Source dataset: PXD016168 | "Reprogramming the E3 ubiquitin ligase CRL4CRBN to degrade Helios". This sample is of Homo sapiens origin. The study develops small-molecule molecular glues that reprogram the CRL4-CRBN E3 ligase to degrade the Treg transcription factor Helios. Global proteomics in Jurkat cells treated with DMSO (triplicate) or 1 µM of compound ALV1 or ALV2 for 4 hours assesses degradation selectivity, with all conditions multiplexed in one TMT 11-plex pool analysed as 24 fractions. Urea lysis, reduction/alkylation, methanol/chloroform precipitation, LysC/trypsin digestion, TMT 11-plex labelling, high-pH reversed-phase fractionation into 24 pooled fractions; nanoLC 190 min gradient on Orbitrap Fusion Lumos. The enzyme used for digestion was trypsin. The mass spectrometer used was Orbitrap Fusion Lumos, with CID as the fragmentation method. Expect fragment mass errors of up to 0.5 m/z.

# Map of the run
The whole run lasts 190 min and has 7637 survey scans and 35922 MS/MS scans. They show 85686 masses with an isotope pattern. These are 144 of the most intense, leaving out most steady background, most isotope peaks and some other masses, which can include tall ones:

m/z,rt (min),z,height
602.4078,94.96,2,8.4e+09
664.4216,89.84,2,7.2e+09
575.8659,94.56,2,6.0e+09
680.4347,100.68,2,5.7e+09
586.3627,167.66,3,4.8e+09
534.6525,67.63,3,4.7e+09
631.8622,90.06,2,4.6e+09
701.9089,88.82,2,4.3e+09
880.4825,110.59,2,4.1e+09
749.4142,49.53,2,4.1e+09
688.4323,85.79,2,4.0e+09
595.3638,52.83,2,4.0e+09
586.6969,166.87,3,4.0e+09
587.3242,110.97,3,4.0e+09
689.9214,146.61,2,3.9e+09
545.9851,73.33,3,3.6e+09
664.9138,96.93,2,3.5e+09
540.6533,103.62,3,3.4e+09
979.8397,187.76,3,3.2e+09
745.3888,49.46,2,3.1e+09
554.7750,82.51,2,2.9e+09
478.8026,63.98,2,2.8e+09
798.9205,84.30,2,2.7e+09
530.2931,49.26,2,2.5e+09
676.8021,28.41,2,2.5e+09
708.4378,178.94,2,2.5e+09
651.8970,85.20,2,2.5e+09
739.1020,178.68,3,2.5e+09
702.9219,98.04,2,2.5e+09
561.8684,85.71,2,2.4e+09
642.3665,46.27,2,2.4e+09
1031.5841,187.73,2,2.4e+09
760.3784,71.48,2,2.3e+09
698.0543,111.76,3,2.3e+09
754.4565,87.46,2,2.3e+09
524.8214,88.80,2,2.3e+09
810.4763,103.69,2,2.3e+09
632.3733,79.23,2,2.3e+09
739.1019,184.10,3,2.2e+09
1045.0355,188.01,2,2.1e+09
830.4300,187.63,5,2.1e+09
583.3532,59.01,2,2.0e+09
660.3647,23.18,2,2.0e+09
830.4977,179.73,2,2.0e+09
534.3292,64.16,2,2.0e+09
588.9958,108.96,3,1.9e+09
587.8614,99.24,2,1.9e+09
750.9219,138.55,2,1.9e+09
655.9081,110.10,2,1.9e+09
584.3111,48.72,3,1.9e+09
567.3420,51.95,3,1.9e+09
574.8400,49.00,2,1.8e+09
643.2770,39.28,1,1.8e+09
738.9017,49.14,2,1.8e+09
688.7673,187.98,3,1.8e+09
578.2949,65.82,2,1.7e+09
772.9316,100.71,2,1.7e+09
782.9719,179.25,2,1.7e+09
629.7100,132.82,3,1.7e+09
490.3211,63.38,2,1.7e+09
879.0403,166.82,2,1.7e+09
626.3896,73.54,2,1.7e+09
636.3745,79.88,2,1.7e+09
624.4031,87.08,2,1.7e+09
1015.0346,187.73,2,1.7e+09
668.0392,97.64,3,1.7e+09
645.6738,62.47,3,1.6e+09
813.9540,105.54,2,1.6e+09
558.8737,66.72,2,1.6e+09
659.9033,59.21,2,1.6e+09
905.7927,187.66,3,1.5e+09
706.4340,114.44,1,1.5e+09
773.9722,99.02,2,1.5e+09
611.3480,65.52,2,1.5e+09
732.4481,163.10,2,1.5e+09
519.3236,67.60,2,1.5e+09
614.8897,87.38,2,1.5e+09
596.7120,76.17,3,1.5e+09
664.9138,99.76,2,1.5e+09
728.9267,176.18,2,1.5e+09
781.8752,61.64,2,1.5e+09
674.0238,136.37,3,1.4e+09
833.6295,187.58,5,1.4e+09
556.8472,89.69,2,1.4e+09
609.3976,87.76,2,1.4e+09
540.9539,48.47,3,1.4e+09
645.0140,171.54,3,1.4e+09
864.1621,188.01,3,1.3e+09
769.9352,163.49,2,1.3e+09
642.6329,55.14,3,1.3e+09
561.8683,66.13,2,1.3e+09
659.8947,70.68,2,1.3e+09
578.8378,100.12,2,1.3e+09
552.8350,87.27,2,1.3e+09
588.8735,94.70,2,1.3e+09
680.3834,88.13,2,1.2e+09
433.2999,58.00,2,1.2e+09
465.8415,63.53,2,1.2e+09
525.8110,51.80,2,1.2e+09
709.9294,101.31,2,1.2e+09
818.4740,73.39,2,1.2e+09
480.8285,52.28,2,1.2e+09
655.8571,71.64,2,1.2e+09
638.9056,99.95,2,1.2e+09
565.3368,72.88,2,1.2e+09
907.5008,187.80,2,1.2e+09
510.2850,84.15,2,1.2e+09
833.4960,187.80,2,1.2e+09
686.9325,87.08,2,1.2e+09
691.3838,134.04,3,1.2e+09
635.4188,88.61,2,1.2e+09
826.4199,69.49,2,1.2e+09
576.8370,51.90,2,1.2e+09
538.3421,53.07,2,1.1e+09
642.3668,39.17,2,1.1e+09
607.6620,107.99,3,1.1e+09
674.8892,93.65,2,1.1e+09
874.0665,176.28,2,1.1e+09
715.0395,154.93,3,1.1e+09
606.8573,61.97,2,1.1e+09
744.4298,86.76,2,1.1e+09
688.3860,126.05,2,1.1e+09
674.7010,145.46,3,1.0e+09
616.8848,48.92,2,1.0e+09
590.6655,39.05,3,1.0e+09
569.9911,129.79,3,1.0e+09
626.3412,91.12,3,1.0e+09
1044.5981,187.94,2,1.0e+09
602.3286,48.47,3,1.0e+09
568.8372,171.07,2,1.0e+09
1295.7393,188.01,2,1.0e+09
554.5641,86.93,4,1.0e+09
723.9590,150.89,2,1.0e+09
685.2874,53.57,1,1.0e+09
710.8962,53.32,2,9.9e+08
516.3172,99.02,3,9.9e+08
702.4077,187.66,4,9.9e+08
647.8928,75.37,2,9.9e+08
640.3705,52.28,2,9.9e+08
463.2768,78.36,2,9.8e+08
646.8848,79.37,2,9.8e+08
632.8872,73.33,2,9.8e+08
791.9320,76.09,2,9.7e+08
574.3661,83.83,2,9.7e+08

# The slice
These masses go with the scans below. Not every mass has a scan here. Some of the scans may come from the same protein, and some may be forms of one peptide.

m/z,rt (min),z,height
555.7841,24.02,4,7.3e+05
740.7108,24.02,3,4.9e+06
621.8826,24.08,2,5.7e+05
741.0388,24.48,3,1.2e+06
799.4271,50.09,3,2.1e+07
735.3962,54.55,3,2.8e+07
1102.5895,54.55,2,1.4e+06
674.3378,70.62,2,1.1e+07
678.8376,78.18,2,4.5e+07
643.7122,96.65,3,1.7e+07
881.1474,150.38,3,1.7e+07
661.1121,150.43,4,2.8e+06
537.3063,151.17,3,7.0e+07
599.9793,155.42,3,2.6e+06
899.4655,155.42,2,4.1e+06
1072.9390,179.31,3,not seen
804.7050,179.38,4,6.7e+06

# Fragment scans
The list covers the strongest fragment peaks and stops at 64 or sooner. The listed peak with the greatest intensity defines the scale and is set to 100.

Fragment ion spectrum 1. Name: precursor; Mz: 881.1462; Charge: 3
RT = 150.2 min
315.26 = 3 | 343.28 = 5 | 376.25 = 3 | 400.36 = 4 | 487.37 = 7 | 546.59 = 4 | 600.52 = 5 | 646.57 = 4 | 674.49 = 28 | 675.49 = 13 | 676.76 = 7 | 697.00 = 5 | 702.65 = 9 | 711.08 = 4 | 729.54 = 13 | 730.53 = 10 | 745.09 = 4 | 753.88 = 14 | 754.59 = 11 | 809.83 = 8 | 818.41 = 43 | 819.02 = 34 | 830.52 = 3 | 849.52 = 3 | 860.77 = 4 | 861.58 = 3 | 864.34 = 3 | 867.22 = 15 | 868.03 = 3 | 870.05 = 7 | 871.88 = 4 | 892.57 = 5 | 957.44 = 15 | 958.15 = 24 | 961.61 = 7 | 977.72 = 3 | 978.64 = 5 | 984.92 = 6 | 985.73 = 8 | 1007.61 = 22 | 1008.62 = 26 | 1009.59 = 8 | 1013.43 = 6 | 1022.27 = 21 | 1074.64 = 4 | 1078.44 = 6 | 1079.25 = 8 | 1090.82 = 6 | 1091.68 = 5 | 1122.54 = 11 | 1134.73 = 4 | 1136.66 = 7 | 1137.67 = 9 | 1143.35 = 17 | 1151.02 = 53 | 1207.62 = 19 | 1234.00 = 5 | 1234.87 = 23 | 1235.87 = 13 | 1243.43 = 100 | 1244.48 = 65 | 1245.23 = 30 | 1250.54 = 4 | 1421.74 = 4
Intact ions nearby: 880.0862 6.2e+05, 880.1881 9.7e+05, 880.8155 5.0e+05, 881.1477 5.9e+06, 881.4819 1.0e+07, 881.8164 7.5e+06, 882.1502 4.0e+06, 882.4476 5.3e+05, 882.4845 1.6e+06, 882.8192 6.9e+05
Peptide matches:
* [+229.1629]-LGSLEYDENTSIIFRPNSK[+229.1629]	99%
Fragment assignments:
y1	376.25
y4	674.49
y5	830.52
y6	977.72
y7	1090.82
y11++	753.88
y12++	818.41
y14++	957.44
y16++	1078.44
b1	343.28
b2	400.36
b3	487.37
b4	600.52
b5	729.54
b6	892.57
b7	1007.61
b8	1136.66
b9	1250.54
b11-NH3	1421.74
b11-H2O++	711.08
a1	315.26
y4 iso1	675.49
y7 iso1	1091.68

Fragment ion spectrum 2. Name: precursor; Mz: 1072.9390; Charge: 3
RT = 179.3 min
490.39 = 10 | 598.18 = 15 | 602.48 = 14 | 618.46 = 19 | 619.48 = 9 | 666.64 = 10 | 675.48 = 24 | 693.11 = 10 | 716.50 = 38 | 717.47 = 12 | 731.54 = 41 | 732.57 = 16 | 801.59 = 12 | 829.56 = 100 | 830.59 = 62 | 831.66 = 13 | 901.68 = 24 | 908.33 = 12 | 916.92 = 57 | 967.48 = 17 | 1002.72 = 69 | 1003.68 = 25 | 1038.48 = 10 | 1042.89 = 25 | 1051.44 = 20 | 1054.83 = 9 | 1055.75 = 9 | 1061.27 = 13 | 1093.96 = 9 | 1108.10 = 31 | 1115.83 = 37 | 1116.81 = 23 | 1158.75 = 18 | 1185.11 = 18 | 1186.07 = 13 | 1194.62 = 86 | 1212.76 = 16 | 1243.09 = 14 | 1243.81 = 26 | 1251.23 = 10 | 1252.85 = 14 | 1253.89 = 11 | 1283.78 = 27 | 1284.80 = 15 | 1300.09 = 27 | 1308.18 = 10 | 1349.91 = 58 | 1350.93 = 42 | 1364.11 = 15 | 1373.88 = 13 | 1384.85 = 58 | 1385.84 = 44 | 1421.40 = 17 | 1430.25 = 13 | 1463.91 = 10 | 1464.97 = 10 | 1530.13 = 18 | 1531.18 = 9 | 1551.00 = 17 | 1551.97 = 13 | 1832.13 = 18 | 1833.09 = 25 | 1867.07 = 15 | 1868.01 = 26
Peptide matches:
* [+229.1629]-QLMNLPQSAATPALSN[+0.9840]PHLTAVLQNK[+229.1629]	90%
Fragment assignments:
y2	490.39
y3	618.46
y4	731.54
y5	830.59
y6	901.68
y7	1002.72
y8	1115.83
y9	1252.85
y10	1349.91
y10++	675.48
y11	1464.97
y12	1551.97
y15	1833.09
y16++	967.48
y22++	1251.23
y23++	1308.18
y24++	1373.88
y25++	1430.25
b3	602.48
b4	716.50
b5	829.56
b9	1212.76
b10	1283.78
b11	1384.85
b16	1868.01
b19++	1108.10
b20++	1158.75
b22++	1243.81
y15-H2O++	908.33
b12-H2O	1463.91
a5	801.59
y18+++ or b11++	693.11
y21++ or b21++	1194.62
b25++ or y25-H2O++	1421.40
y3 iso1	619.48
b4 iso1	717.47
y4 iso1	732.57
y5 iso1	831.66
y7 iso1	1003.68
y8 iso1	1116.81
y9 iso1	1253.89
b10 iso1	1284.80
y10 iso1	1350.93
b11 iso1	1385.84

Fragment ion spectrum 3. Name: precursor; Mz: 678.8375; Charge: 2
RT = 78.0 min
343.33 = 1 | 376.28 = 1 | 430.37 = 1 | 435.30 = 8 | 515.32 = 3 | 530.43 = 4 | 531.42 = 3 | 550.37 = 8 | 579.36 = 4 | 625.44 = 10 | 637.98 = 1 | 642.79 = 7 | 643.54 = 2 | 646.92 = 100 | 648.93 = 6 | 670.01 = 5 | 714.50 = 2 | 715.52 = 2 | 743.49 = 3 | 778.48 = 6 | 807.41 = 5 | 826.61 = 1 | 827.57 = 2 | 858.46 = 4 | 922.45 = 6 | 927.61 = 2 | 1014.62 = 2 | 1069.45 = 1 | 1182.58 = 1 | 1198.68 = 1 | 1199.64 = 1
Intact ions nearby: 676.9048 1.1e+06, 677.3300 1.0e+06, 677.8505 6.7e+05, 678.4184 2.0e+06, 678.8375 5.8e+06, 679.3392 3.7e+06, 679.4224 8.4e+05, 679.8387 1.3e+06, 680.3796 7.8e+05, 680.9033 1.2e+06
Peptide matches:
* [+229.1629]-SM[+15.9949]DIDDFIR	99%
Fragment assignments:
y3	435.30
y4	550.37
y6	778.48
b3	579.36
b5	807.41
b6	922.45
b8	1182.58
precursor-H2O++	670.01

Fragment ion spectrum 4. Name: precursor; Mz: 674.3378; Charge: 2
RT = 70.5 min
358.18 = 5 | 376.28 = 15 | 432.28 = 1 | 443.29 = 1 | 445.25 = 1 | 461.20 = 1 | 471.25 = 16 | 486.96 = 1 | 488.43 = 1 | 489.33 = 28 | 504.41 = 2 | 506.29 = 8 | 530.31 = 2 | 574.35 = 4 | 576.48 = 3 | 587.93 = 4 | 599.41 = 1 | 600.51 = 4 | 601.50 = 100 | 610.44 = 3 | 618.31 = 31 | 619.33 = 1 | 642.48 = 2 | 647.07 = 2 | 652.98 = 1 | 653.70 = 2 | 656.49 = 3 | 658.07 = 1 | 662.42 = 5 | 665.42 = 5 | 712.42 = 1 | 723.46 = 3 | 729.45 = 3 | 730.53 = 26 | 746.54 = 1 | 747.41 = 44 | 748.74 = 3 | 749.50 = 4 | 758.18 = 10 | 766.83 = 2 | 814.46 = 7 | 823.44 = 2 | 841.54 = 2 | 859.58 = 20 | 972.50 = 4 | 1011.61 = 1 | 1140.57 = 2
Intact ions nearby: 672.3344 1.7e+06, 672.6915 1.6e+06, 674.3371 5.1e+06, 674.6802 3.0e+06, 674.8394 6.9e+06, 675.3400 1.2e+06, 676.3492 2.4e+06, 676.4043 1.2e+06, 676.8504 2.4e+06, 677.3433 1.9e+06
Peptide matches:
* [+42.0106]-MDSLEEPQK[+229.1629]	99%
Fragment assignments:
y2	504.41
y3	601.50
y4	730.53
y5	859.58
y8++	587.93
b4	489.33
b5	618.31
b6	747.41
b8	972.50
y5-H2O	841.54
b3-H2O	358.18
b4-H2O	471.25
b6-H2O	729.45
b3 or y1	376.28
precursor-H2O++	665.42
b5 iso1	619.33

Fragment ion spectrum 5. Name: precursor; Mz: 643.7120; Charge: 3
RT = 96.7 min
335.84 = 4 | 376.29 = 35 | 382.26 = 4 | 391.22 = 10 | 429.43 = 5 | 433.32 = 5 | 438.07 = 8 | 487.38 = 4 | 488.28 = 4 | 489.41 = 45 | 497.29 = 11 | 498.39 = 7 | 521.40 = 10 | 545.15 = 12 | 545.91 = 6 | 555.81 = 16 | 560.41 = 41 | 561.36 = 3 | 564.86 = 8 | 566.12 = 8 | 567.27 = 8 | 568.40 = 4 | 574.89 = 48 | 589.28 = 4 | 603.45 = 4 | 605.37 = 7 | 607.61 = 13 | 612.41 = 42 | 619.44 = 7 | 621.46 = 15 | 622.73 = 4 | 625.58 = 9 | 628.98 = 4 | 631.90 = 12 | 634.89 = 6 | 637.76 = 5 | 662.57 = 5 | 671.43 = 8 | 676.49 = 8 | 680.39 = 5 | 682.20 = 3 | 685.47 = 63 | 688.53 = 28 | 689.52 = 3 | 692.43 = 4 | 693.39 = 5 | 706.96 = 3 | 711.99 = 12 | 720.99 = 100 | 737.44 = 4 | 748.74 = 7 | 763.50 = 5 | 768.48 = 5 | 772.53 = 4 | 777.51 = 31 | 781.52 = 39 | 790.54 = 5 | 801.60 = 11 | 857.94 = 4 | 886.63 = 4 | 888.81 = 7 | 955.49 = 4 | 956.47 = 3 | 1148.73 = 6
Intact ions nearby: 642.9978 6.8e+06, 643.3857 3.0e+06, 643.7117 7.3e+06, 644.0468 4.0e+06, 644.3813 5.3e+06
Peptide matches:
* [+229.1629]-EAHLTPYSLQAIK[+229.1629]	99%
Fragment assignments:
y1	376.29
y2	489.41
y3	560.41
y4	688.53
y5	801.60
y8	1148.73
y8++	574.89
y9++	625.58
y10++	682.20
b3	567.27
b4	680.39
b5	781.52
b5++	391.22
b7++	521.40
b8++	564.86
b9++	621.46
b10++	685.47
b11++	720.99
b12++	777.51
y4-NH3	671.43
b5-H2O	763.50
b8-H2O++	555.81
b9-H2O++	612.41
b11-H2O++	711.99
y3 iso1	561.36
b3 iso1	568.40
y4 iso1	689.52

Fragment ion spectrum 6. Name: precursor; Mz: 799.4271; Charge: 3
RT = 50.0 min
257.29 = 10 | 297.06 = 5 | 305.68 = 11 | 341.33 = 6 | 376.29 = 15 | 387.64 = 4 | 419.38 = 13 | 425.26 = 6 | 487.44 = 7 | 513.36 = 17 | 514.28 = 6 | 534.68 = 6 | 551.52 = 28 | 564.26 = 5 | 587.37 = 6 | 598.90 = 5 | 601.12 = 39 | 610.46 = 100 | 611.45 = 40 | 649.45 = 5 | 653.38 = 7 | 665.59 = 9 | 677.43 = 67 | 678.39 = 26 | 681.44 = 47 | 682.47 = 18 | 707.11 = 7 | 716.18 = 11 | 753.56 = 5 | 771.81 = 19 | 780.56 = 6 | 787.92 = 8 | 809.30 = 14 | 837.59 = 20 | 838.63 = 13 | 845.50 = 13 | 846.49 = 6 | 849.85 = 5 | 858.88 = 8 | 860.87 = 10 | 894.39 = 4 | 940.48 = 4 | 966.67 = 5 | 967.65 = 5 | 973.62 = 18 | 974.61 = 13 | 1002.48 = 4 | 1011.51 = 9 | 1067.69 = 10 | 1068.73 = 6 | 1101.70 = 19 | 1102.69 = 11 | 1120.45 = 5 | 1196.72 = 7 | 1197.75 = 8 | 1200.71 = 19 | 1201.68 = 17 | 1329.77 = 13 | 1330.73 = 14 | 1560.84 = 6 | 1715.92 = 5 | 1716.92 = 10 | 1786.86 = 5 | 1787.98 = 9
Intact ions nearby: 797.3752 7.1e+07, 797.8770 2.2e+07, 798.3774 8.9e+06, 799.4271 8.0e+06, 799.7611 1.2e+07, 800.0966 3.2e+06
Peptide matches:
* [+229.1629]-SSC[+57.0215]LPAQQVETEGVAPHK[+229.1629]	99%
Fragment assignments:
y2	513.36
y2++	257.29
y3	610.46
y3++	305.68
y4	681.44
y4++	341.33
y5	780.56
y6	837.59
y6++	419.38
y7	966.67
y8	1067.69
y9	1196.72
y9++	598.90
y14++	860.87
b3	564.26
b4	677.43
b6	845.50
b7	973.62
b7++	487.44
b8	1101.70
b8++	551.52
b9	1200.71
b9++	601.12
b10	1329.77
b10++	665.59
b11++	716.18
b13++	809.30
b14	1715.92
b15	1786.86
b11-H2O++	707.11
a4	649.45
y1 or a2	376.29
y2 iso1	514.28
y3 iso1	611.45
b4 iso1	678.39
y4 iso1	682.47
y6 iso1	838.63
b6 iso1	846.49
b7 iso1	974.61
y8 iso1	1068.73
b8 iso1	1102.69
b9 iso1	1201.68

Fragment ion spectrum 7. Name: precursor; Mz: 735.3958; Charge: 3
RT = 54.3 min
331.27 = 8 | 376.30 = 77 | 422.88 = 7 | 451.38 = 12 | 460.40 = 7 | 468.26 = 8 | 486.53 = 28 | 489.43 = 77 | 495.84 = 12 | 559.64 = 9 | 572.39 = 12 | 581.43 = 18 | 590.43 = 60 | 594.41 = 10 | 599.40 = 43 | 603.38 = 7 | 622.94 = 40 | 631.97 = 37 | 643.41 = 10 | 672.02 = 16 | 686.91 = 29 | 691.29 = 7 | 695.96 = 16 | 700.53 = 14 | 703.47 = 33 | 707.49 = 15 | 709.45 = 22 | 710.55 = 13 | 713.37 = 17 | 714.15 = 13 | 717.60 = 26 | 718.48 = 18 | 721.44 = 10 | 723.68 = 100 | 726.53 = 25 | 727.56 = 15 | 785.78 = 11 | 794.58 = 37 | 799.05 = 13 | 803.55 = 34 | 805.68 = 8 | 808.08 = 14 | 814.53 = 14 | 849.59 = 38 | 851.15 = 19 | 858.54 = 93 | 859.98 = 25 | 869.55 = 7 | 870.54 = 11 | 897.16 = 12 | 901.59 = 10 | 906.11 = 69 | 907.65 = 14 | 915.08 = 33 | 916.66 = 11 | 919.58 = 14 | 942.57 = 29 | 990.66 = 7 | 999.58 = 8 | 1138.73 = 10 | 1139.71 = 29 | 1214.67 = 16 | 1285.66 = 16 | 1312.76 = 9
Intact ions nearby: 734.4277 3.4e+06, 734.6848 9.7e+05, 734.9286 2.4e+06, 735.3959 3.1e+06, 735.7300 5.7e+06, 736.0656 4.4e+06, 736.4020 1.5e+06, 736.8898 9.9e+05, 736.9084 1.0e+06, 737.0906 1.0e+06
Peptide matches:
* TAAELLQSQGSQAGGSQTLK[+229.1629]	99%
Fragment assignments:
y1	376.30
y2	489.43
y3	590.43
y4	718.48
y5	805.68
y7	919.58
y7++	460.40
y8	990.66
y8++	495.84
y10++	603.38
y11++	631.97
y12++	695.96
y14++	803.55
y15++	859.98
y16++	916.66
b6	599.40
b8	814.53
b9	942.57
b10	999.58
b12	1214.67
b13	1285.66
b13++	643.41
b14++	672.02
b17++	808.08
b18++	858.54
b19++	915.08
y6-H2O++	422.88
y7-H2O	901.59
y10-H2O++	594.41
y11-H2O++	622.94
y12-H2O++	686.91
y14-H2O++	794.58
y15-H2O++	851.15
y16-H2O++	907.65
b5-H2O	468.26
b6-H2O	581.43
b7-H2O	709.45
b15-H2O++	691.29
b17-H2O++	799.05
b18-H2O++	849.59
b19-H2O++	906.11
b15++ or y4-H2O	700.53
b7-H2O iso1	710.55

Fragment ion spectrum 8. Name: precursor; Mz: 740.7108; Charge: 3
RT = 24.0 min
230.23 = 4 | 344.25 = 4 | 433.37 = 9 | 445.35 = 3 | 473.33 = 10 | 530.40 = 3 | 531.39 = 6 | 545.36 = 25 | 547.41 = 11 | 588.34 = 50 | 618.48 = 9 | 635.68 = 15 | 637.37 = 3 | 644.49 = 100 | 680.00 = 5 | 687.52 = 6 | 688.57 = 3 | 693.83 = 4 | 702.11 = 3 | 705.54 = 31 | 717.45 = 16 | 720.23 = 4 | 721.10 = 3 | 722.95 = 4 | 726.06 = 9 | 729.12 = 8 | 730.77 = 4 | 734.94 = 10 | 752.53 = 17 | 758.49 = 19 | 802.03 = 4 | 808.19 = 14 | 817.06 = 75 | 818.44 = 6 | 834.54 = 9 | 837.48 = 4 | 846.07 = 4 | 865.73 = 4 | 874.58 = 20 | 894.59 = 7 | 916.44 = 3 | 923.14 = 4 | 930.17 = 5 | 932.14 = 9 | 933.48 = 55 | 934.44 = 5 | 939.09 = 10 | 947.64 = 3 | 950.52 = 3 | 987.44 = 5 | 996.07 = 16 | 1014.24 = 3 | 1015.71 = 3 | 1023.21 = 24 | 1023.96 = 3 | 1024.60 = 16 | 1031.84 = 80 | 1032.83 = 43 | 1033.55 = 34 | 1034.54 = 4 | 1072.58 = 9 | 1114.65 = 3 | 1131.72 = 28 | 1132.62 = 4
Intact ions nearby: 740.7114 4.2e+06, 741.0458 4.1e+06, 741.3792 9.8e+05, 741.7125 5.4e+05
Peptide matches:
* [+229.1629]-NEDETDRPSLESANGK[+229.1629]	99%
Fragment assignments:
y2	433.37
y3	547.41
y4	618.48
y5	705.54
y6	834.54
y7	947.64
y9	1131.72
y10++	644.49
y11++	702.11
y12++	752.53
y13++	817.06
y14++	874.58
y15++	939.09
b1	344.25
b2	473.33
b3	588.34
b4	717.45
b5	818.44
b6	933.48
b9++	637.37
b11++	758.49
b12++	802.03
b13++	837.48
b14++	894.59
b15++	923.14
y3-NH3	530.40
y5-H2O	687.52
y9-NH3	1114.65
y13-H2O++	808.19
b6-NH3	916.44
b7-NH3	1072.58
a2	445.35
b7++ or y13+++	545.36
precursor-H2O+++	734.94
y5-H2O iso1	688.57
b6 iso1	934.44
y9 iso1	1132.62

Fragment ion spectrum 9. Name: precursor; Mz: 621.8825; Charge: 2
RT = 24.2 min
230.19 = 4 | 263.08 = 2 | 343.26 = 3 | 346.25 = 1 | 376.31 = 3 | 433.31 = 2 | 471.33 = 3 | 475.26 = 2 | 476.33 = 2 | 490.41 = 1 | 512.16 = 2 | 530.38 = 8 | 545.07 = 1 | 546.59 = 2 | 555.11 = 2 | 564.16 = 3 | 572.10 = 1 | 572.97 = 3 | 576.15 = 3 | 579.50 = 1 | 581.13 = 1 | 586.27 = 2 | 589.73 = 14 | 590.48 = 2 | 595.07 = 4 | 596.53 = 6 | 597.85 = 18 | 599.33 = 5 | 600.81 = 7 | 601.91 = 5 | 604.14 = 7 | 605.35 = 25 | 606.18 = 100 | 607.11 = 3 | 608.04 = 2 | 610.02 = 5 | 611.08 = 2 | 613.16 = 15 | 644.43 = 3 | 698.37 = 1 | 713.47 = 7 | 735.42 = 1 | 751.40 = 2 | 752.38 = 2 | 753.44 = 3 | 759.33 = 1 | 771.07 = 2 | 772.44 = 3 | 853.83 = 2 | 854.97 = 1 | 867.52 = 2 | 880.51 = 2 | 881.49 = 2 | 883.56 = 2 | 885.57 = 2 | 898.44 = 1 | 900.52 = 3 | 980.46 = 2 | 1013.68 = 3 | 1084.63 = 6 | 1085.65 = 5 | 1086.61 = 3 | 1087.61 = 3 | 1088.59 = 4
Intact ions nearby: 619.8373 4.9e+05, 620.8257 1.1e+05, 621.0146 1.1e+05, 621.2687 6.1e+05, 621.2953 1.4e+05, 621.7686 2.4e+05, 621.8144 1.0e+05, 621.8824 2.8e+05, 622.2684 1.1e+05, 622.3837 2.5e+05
Peptide matches:
* [+229.1629]-LQQNPGK[+229.1629]	90%
Fragment assignments:
y1	376.31
y2	433.31
y3	530.38
y4	644.43
y5	772.44
y6	900.52
b1	343.26
b2	471.33
b3	599.33
b4	713.47
b6	867.52
y6-NH3	883.56
precursor-H2O++	613.16

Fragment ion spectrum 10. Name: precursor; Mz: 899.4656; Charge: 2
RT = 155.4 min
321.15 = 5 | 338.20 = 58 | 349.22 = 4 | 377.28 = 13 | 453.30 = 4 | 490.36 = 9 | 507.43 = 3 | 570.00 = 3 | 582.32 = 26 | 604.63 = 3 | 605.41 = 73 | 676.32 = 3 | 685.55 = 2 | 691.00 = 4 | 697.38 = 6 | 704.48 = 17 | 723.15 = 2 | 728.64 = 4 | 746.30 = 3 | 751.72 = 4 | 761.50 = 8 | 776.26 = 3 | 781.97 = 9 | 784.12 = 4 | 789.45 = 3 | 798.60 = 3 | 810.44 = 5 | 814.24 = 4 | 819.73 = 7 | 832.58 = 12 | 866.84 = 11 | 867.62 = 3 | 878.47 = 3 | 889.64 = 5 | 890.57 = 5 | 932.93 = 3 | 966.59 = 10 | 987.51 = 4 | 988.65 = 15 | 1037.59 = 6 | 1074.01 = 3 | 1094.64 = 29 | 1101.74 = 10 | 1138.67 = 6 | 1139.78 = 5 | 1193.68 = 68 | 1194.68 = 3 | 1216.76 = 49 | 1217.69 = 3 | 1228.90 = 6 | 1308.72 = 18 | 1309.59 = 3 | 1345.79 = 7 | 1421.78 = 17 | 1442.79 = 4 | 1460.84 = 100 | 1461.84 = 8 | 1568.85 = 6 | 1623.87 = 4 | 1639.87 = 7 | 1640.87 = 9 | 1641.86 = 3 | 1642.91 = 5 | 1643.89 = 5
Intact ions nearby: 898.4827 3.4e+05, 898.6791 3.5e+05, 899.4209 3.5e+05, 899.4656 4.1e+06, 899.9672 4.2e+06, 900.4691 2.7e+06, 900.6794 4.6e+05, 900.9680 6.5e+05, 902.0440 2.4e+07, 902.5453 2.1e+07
Peptide matches:
* [+229.1629]-FIDVGAGVIDEDYR	99%
Fragment assignments:
y2	338.20
y3	453.30
y4	582.32
y5	697.38
y6	810.44
y8	966.59
y9	1037.59
y10	1094.64
y11	1193.68
y12	1308.72
y13	1421.78
b1	377.28
b2	490.36
b3	605.41
b4	704.48
b5	761.50
b6	832.58
b7	889.64
b8	988.65
b9	1101.74
b10	1216.76
b11	1345.79
b12	1460.84
b13	1623.87
y2-NH3	321.15
b12-H2O	1442.79
y11 iso1	1194.68
b10 iso1	1217.69
y12 iso1	1309.59
b12 iso1	1461.84

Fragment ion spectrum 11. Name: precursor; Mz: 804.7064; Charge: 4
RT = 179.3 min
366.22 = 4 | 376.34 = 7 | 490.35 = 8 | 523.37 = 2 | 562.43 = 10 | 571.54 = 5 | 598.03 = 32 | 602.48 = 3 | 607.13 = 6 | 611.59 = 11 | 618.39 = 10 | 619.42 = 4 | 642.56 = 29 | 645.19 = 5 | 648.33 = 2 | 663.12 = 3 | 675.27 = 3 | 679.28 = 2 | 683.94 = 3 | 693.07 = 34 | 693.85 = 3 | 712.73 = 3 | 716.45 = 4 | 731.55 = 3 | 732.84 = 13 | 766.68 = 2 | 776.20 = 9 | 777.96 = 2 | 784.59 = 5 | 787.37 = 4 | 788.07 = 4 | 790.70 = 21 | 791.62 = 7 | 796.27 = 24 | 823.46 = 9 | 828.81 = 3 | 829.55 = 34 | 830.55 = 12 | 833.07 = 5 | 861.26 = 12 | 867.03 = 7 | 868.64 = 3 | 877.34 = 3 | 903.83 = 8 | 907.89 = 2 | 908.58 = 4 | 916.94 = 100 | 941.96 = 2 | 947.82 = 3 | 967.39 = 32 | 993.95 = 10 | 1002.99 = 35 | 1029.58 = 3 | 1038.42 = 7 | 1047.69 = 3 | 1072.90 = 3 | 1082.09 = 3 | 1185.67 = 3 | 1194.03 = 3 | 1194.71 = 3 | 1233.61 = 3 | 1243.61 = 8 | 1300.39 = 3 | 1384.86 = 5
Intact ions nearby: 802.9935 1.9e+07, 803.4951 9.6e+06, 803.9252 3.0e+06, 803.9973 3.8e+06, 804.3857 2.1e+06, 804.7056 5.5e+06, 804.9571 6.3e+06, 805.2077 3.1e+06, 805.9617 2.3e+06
Against scan 2, the neutral mass is about 1.00 Da lighter. Shared peaks include that scan's b4, b5, b11, y2, y3, y4, y5 and y16++.
Peptide matches:
* [+229.1629]-QLMNLPQSAATPALSNPHLTAVLQNK[+229.1629]	99%
Fragment assignments:
y1	376.34
y2	490.35
y3	618.39
y4	731.55
y5	830.55
y12++	776.20
y15++	916.94
y15+++	611.59
y16++	967.39
y17++	1002.99
b3	602.48
b4	716.45
b5	829.55
b10++	642.56
b11	1384.86
y13-H2O++	823.46
b6-H2O	908.58
y17-H2O++ or y17-NH3++	993.95
y3 iso1	619.42

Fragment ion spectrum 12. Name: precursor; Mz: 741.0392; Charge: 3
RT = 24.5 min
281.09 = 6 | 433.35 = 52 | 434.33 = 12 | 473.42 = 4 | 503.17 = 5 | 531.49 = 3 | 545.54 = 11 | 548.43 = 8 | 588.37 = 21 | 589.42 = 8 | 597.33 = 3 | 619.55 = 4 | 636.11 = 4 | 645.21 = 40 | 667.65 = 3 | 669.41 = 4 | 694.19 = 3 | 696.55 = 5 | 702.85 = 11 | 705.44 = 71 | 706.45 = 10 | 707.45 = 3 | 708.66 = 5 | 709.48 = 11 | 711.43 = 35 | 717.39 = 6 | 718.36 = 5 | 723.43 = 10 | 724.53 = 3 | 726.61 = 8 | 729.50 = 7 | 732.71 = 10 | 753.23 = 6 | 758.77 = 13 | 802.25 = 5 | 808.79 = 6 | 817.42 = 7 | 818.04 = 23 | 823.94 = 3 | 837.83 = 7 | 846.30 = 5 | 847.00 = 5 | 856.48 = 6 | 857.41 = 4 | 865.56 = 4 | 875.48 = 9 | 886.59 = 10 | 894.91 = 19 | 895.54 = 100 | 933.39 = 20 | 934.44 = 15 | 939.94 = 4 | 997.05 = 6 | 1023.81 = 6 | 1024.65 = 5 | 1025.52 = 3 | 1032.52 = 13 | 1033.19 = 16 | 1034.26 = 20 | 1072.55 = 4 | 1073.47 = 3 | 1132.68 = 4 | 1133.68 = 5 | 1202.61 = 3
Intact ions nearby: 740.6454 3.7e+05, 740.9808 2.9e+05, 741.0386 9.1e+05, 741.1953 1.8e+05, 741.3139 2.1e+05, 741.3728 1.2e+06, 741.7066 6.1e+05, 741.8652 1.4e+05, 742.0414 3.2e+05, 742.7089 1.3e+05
Compared with scan 8, this peptide measures about 0.99 Da heavier. Recurring here: that scan's b2, b3, b4, b6, b11++, b14++ and y2.
Peptide matches:
* [+229.1629]-NEDETDRPSLESAN[+0.9840]GK[+229.1629]	95%
Fragment assignments:
y2	433.35
y3	548.43
y4	619.55
y5	706.45
y9	1132.68
y10++	645.21
y11++	702.85
b2	473.42
b3	588.37
b4	717.39
b6	933.39
b11++	758.77
b14++	894.91
b7-NH3	1072.55
b7++ or y13+++	545.54
y2 iso1	434.33
b3 iso1	589.42
y5 iso1	707.45
b6 iso1	934.44
b7-NH3 iso1	1073.47

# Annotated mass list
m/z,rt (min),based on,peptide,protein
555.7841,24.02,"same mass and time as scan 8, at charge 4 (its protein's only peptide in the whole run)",[+229.1629]-NEDETDRPSLESANGK[+229.1629],ARL13B (rests on one peptide)
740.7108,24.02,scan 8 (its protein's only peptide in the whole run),[+229.1629]-NEDETDRPSLESANGK[+229.1629],ARL13B (rests on one peptide)
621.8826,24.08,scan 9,[+229.1629]-LQQNPGK[+229.1629],TBC1D10A
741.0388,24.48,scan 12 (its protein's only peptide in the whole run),[+229.1629]-NEDETDRPSLESAN[+0.9840]GK[+229.1629],ARL13B (rests on one peptide)
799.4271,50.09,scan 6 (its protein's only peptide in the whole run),[+229.1629]-SSC[+57.0215]LPAQQVETEGVAPHK[+229.1629],ICE2 (rests on one peptide)
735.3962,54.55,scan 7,TAAELLQSQGSQAGGSQTLK[+229.1629],SEPTIN6
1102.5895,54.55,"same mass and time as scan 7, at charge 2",TAAELLQSQGSQAGGSQTLK[+229.1629],SEPTIN6
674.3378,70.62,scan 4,[+42.0106]-MDSLEEPQK[+229.1629],ATF7IP
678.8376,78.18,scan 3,[+229.1629]-SM[+15.9949]DIDDFIR,DIMT1
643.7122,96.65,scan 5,[+229.1629]-EAHLTPYSLQAIK[+229.1629],RFC1
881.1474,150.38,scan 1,[+229.1629]-LGSLEYDENTSIIFRPNSK[+229.1629],VIRMA
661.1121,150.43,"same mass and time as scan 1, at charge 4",[+229.1629]-LGSLEYDENTSIIFRPNSK[+229.1629],VIRMA
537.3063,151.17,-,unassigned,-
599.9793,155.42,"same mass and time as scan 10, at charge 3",[+229.1629]-FIDVGAGVIDEDYR,DUT
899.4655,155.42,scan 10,[+229.1629]-FIDVGAGVIDEDYR,DUT
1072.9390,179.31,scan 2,[+229.1629]-QLMNLPQSAATPALSN[+0.9840]PHLTAVLQNK[+229.1629],PATL1
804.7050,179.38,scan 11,[+229.1629]-QLMNLPQSAATPALSNPHLTAVLQNK[+229.1629],PATL1